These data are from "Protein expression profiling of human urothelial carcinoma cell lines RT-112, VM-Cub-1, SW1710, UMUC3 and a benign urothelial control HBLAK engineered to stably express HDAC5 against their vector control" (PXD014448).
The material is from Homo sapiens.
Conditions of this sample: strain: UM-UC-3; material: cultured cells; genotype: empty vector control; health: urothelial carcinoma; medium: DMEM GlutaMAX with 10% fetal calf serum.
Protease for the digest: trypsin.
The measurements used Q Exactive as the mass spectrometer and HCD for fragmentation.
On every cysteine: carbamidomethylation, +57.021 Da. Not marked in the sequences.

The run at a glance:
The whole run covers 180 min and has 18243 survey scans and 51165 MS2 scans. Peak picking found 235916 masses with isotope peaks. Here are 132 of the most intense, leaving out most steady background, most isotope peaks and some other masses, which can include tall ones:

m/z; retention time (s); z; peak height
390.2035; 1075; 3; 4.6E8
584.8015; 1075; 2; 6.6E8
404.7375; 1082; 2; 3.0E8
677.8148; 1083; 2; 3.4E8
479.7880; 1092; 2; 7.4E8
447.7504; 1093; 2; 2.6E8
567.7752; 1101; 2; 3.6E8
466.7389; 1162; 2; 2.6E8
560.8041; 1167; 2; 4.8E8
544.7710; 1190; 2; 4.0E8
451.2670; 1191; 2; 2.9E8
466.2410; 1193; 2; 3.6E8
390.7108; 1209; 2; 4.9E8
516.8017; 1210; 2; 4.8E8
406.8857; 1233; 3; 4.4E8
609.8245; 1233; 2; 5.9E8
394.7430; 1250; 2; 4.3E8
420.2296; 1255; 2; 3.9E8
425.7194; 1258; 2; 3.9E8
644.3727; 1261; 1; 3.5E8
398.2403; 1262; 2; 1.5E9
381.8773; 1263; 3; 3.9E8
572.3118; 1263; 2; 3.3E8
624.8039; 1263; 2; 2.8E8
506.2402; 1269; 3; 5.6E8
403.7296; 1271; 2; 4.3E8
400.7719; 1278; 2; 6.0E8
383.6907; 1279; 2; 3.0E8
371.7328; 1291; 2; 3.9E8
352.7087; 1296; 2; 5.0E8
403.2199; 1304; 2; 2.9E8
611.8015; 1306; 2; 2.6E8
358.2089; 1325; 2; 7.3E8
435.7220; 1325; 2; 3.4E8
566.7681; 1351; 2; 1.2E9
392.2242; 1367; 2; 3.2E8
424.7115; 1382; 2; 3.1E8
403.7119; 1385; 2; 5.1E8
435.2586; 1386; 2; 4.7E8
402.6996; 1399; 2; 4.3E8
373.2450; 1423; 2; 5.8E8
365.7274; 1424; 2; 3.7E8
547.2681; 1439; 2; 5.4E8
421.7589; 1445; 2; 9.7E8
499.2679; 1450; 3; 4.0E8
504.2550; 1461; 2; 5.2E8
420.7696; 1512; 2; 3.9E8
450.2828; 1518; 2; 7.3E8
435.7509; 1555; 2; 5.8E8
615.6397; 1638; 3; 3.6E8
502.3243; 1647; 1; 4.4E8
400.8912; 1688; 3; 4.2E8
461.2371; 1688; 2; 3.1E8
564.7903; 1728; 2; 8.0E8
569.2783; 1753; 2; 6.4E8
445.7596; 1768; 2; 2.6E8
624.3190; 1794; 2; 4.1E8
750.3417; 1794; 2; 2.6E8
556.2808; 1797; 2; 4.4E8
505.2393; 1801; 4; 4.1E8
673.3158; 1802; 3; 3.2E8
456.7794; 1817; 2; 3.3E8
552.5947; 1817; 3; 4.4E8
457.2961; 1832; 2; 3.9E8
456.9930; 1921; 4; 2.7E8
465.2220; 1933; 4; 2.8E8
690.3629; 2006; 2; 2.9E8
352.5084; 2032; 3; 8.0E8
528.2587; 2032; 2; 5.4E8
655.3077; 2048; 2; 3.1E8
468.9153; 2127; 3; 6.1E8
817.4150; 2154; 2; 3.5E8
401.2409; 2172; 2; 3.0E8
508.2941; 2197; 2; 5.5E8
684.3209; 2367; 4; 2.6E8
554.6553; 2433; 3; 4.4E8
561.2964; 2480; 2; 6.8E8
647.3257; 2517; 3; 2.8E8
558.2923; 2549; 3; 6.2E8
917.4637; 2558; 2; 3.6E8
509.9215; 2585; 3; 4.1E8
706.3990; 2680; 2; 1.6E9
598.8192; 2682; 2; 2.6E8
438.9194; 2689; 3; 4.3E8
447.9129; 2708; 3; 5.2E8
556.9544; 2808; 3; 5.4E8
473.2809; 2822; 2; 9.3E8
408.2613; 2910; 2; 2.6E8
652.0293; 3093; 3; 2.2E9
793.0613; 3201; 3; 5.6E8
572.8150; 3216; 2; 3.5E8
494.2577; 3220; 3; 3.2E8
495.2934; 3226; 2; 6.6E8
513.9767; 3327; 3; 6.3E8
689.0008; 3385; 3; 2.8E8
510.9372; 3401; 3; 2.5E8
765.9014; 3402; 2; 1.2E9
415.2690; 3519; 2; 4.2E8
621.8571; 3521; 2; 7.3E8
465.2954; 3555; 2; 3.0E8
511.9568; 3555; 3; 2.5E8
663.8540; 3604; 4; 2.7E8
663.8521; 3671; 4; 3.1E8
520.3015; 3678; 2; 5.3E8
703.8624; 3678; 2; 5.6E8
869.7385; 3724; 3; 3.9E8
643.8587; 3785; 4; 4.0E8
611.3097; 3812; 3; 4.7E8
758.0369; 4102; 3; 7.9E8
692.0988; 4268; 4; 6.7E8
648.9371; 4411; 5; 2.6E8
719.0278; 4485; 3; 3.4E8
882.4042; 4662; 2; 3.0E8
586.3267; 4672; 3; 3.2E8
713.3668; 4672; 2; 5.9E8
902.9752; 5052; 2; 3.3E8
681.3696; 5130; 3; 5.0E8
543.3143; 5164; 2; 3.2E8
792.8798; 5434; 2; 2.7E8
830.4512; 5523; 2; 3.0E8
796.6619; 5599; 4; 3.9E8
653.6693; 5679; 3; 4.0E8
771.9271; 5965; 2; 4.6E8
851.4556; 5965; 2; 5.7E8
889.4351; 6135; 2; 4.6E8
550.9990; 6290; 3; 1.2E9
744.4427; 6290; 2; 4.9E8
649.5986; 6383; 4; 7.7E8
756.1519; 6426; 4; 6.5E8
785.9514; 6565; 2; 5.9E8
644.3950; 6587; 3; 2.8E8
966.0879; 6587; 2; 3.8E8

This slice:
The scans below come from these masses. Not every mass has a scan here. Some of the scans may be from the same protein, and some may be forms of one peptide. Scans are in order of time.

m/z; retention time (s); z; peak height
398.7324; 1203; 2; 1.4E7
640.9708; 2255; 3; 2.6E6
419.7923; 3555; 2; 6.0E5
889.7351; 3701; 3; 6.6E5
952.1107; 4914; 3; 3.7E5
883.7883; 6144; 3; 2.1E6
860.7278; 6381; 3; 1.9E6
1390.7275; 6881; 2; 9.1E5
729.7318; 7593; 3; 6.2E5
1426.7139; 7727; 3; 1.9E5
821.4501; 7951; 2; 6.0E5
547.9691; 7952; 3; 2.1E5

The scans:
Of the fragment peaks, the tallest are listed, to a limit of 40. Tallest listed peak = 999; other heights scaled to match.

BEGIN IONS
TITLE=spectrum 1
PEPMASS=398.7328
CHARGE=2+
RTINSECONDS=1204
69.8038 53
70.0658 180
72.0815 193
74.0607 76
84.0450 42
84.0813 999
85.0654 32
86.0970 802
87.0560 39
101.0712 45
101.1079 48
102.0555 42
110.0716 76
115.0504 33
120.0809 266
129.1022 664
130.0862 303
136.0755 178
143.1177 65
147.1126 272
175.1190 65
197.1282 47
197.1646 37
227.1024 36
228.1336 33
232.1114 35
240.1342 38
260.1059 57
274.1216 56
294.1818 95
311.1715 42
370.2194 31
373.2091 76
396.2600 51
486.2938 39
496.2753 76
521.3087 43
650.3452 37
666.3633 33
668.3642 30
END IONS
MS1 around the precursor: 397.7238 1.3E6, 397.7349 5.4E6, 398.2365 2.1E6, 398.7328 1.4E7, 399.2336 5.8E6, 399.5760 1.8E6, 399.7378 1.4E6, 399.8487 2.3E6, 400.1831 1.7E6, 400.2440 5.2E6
First choice: KLSFSSK
Estimated confidence: outside chance
Competing matches: n/a
What each peak is: 147.11 -> y1, 668.36 -> y6, 650.35 -> b6, 129.10 -> y1-H2O, 130.09 -> y1-NH3, 101.11 -> a1, 84.08 -> imm. K-NH3, 86.10 -> imm. L/I, 120.08 -> imm. F

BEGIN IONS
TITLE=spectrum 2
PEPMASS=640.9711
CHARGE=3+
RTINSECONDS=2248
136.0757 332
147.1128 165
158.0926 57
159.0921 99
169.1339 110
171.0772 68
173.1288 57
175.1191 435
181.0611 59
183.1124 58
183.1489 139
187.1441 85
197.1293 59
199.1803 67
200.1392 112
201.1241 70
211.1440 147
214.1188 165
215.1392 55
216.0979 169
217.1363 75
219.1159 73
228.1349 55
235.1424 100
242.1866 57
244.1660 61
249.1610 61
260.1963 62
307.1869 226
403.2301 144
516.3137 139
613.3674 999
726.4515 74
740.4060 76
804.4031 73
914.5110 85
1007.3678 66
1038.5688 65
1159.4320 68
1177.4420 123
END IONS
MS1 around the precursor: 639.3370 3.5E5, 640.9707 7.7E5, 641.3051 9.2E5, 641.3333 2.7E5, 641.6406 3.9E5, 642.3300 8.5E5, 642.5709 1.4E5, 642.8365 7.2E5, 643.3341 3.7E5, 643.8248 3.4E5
First choice: SQSSHSYDDSTLPLIDR
Estimated confidence: probable
Competing matches: n/a
What each peak is: 175.12 -> y1, 403.23 -> y3, 516.31 -> y4, 613.37 -> y5, 307.19 -> y5(2+), 726.45 -> y6, 216.10 -> b2, 1007.37 -> b9, 158.09 -> y1-NH3, 1177.44 -> b11-H2O, 183.15 -> internal LP-CO, 187.14 -> internal TL-CO, 197.13 -> internal TL-H2O, 211.14 -> internal LP, 215.14 -> internal TL, 136.08 -> imm. Y

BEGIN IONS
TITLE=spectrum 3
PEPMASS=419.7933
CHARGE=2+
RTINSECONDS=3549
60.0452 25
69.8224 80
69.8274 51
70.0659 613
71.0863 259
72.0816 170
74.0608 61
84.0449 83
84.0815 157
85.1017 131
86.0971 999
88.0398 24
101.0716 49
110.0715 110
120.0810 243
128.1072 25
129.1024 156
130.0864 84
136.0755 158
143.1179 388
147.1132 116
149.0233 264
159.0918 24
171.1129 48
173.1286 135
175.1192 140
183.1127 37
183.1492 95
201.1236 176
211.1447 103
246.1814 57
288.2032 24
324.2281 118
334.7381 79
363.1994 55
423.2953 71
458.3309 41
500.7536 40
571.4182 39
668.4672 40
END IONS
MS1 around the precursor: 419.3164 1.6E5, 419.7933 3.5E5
First choice: GIPLLVVK
Estimated confidence: secure
Competing matches: n/a
What each peak is: 147.11 -> y1, 246.18 -> y2, 458.33 -> y4, 571.42 -> y5, 668.47 -> y6, 334.74 -> y6(2+), 171.11 -> b2, 129.10 -> y1-H2O, 130.09 -> y1-NH3, 143.12 -> a2, 183.15 -> internal IP-CO, 211.14 -> internal IP, 324.23 -> internal IPL, 423.30 -> internal PLLV, 70.07 -> imm. P, 72.08 -> imm. V, 84.08 -> imm. K-NH3, 86.10 -> imm. L/I

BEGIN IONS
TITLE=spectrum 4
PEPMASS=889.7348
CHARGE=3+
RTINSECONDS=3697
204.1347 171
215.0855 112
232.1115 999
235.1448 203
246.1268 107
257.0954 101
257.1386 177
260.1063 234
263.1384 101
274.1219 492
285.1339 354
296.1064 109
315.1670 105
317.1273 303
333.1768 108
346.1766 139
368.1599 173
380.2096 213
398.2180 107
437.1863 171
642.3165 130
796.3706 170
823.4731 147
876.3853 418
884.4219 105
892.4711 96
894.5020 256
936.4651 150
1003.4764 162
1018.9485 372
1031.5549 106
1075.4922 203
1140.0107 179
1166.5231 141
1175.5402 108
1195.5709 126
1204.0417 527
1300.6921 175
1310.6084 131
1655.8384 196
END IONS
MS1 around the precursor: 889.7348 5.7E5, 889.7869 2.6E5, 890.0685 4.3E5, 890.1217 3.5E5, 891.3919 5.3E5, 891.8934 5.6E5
First choice: CVGAELGLDCPGRDYPNICAGTDR selected as M+1
Estimated confidence: probable
Competing matches: n/a
What each peak is: 1166.52 -> y10, 796.37 -> y14(2+), 876.39 -> y15(2+), 1018.95 -> y18(2+), 1075.49 -> y19(2+), 1140.01 -> y20(2+), 1175.54 -> y21(2+), 1204.04 -> y22(2+), 260.11 -> b2, 317.13 -> b3, 232.11 -> a2, 246.13 -> internal IC-CO, 274.12 -> internal IC

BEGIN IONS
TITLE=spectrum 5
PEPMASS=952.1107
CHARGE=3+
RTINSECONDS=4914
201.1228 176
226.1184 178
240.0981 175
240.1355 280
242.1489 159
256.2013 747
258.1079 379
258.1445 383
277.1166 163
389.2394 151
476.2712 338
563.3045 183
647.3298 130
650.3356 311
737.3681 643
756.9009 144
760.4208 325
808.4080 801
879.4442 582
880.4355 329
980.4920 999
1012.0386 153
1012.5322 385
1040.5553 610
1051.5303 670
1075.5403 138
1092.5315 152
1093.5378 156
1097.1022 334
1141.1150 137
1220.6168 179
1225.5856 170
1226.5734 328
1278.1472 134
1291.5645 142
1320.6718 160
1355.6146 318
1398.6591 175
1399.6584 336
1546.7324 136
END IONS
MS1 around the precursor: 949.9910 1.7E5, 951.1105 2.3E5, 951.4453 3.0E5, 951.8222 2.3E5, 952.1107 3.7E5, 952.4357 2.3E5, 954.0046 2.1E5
First choice: EKLCYVALDFEQEM[Oxidation]AMAASSSSLEK selected as M+1
Estimated confidence: uncertain
Competing matches: EKLCYVALDFEQEMAM[Oxidation]AASSSSLEK selected as M+1, uncertain
Too few site-determining ions to place the modification firmly.
What each peak is (top candidate): 389.24 -> y3, 476.27 -> y4, 563.30 -> y5, 650.34 -> y6, 737.37 -> y7, 808.41 -> y8, 879.44 -> y9, 258.14 -> b2, 1092.53 -> b9, 240.14 -> b2-H2O, 1093.54 -> b9 iso1

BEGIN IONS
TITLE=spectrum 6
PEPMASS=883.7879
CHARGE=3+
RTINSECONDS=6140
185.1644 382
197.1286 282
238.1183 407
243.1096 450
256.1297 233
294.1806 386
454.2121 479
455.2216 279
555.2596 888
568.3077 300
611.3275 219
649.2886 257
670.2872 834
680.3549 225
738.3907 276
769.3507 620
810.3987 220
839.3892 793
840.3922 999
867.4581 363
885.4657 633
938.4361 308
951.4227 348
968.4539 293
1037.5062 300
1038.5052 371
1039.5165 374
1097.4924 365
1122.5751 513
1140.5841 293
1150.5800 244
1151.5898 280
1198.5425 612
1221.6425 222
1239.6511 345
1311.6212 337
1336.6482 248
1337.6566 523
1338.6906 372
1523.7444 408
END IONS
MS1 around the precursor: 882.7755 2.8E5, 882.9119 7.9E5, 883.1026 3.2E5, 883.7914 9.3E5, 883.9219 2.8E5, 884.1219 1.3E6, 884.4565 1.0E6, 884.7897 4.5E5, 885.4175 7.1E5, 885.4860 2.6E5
First choice: IGTSGGIGLEPGTVVITEQAVDTCFK
Estimated confidence: secure
Competing matches: n/a
What each peak is: 294.18 -> y2, 454.21 -> y3, 555.26 -> y4, 670.29 -> y5, 769.35 -> y6, 840.39 -> y7, 968.45 -> y8, 1097.49 -> y9, 1198.54 -> y10, 1311.62 -> y11, 885.47 -> b10, 1140.58 -> b13, 1239.65 -> b14, 951.42 -> y8-NH3, 455.22 -> b6-H2O, 568.31 -> b7-H2O, 867.46 -> b10-H2O, 1122.58 -> b13-H2O, 1221.64 -> b14-H2O, 238.12 -> internal PGT-H2O, 256.13 -> internal PGT

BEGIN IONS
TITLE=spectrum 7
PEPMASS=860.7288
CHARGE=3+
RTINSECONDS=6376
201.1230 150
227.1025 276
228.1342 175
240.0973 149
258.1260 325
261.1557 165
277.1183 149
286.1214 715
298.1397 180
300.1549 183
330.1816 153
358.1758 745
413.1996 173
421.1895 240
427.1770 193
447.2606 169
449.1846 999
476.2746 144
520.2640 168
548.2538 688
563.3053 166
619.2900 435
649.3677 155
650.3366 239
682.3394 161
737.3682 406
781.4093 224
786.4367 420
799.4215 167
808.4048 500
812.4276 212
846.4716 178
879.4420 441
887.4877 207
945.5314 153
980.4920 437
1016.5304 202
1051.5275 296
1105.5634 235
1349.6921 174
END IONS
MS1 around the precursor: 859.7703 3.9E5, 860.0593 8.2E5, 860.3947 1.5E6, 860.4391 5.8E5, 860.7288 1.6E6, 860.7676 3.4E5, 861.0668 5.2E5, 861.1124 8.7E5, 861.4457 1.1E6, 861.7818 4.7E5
First choice: LCYVALDFEQEMAMAASSSSLEK
Estimated confidence: probable
Competing matches: n/a
What each peak is: 476.27 -> y4, 563.31 -> y5, 650.34 -> y6, 737.37 -> y7, 808.40 -> y8, 879.44 -> y9

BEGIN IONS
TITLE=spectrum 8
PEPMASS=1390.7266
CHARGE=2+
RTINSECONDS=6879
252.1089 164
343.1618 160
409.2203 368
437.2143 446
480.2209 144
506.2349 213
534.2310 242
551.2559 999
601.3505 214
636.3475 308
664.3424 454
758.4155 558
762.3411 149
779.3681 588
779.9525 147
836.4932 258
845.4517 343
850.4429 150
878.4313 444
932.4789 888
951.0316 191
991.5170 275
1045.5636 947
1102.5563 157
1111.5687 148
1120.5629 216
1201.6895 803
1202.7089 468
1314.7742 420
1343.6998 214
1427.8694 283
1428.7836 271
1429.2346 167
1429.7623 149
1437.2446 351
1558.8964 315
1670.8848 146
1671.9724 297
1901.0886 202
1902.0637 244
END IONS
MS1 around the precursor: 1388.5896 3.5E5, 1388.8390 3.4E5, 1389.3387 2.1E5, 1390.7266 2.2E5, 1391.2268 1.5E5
First choice: GVPLHCLHGLRGIYSQLETLICSR selected as M+1
Estimated confidence: uncertain
Competing matches: GVPLHCLHGLRGIYSQ[Deamidated]LETLICSR, outside chance
A deamidated peptide is hard to tell from a heavier isotope of the unmodified one.
What each peak is (top candidate): 878.43 -> y7, 991.52 -> y8, 1102.56 -> y9-NH3

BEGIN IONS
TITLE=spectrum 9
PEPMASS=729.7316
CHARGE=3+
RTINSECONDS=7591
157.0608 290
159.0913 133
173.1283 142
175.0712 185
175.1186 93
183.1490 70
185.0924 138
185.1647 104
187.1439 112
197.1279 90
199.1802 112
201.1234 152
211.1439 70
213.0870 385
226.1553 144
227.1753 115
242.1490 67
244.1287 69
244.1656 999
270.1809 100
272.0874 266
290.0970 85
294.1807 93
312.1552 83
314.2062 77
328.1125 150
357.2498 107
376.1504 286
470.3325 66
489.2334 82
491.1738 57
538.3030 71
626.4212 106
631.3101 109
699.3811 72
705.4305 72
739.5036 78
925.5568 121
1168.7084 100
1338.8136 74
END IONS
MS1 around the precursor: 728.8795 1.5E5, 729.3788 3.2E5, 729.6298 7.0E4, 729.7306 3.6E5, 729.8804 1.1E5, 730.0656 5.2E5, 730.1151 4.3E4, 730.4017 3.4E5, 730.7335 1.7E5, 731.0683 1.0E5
First choice: SSDPDYLAAVDKWLGVLLPK
Estimated confidence: secure
Competing matches: n/a
What each peak is: 244.17 -> y2, 357.25 -> y3, 470.33 -> y4, 626.42 -> y6, 739.50 -> y7, 1168.71 -> y10, 1338.81 -> y12, 705.43 -> y13(2+), 175.07 -> b2, 290.10 -> b3, 226.16 -> y2-H2O, 157.06 -> b2-H2O, 272.09 -> b3-H2O, 183.15 -> internal LP-CO, 185.09 -> internal DP-CO, 199.18 -> internal LL-CO, 211.14 -> internal LP, 213.09 -> internal DP, 227.18 -> internal LL, 242.15 -> internal AAV, 244.13 -> internal DK, 270.18 -> internal LGV, 328.11 -> internal DPD, 376.15 -> internal PDY, 489.23 -> internal PDYL, 491.17 -> internal DPDY, 631.31 -> internal PDYLAA, 159.09 -> imm. W

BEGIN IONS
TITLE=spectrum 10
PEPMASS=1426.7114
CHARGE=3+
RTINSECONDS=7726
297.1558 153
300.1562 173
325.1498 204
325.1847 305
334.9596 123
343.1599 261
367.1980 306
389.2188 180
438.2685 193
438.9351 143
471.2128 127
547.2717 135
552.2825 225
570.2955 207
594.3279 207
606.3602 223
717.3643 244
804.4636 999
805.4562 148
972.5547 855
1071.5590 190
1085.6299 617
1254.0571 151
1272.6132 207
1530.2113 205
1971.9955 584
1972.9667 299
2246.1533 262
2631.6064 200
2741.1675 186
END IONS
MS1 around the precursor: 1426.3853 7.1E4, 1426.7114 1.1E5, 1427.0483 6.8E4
First choice: EAAAVGAFLIYISSDYVFDGTNPPYREEDIPAPLNLYGK selected as M+2
Estimated confidence: uncertain
Competing matches: EAAAVGAFLIYISSDYVFDGTN[Deamidated]PPYREEDIPAPLNLYGK selected as M+1, outside chance
A deamidated peptide is hard to tell from a heavier isotope of the unmodified one.
What each peak is (top candidate): 367.20 -> y3, 594.33 -> y5, 804.46 -> y7, 972.55 -> y9, 1085.63 -> y10, 1972.00 -> y17, 343.16 -> b4, 570.30 -> b7, 717.36 -> b8, 325.15 -> b4-H2O, 552.28 -> b7-H2O, 1530.21 -> b28-NH3(2+), 389.22 -> internal GAFL, 606.36 -> internal PAPLNL

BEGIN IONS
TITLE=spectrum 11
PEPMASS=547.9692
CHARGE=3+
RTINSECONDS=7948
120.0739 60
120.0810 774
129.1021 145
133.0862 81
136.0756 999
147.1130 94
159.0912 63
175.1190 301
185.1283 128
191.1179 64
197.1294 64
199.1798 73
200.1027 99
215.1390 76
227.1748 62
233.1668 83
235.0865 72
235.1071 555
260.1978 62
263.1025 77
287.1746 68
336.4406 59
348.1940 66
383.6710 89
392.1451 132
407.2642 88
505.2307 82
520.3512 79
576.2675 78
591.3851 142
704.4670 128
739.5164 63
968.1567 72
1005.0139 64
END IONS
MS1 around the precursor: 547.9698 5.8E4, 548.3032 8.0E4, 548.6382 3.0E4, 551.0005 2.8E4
First choice: DFELAQAYLALFLK
Estimated confidence: secure
Competing matches: n/a
What each peak is: 147.11 -> y1, 260.20 -> y2, 407.26 -> y3, 520.35 -> y4, 591.39 -> y5, 704.47 -> y6, 263.10 -> b2, 392.15 -> b3, 505.23 -> b4, 576.27 -> b5, 129.10 -> y1-H2O, 235.11 -> a2, 185.13 -> internal LA, 200.10 -> internal AQ, 348.19 -> internal AYL, 120.08 -> imm. F, 136.08 -> imm. Y

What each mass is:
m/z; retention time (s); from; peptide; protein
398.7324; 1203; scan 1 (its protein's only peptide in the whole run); KLSFSSK (only a guess); OBSCN, if the peptide is right (rests on one peptide)
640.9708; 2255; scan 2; SQSSHSYDDSTLPLIDR; CTNND1
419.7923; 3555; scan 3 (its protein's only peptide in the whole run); GIPLLVVK; ERAP2 (rests on one peptide)
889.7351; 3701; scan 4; CVGAELGLDCPGRDYPNICAGTDR selected as M+1; UPP1
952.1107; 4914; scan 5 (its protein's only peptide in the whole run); EKLCYVALDFEQEM[Oxidation]AMAASSSSLEK selected as M+1 (site uncertain); POTEI (rests on one peptide)
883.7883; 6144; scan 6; IGTSGGIGLEPGTVVITEQAVDTCFK; UPP1
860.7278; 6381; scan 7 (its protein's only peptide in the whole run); LCYVALDFEQEMAMAASSSSLEK; POTEI (rests on one peptide)
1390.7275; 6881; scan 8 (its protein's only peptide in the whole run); GVPLHCLHGLRGIYSQLETLICSR selected as M+1 (only a guess); STK11IP, if the peptide is right (rests on one peptide)
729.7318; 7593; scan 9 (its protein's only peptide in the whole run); SSDPDYLAAVDKWLGVLLPK; GLB1 (rests on one peptide)
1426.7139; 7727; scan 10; EAAAVGAFLIYISSDYVFDGTNPPYREEDIPAPLNLYGK selected as M+2 (uncertain); MAT2B, if the peptide is right
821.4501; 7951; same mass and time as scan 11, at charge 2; DFELAQAYLALFLK; WDR36
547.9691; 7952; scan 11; DFELAQAYLALFLK; WDR36

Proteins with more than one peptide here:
- Scans 4 and 6: 2 peptides of Uridine phosphorylase 1 (UPP1, Q16831). These scans cover residues 71-94 and 139-164 of its 310 residues.
- Scans 5 and 7: 2 peptides of POTE ankyrin domain family member I (POTEI, P0CG38). These scans cover residues 914-938 of its 1075 residues.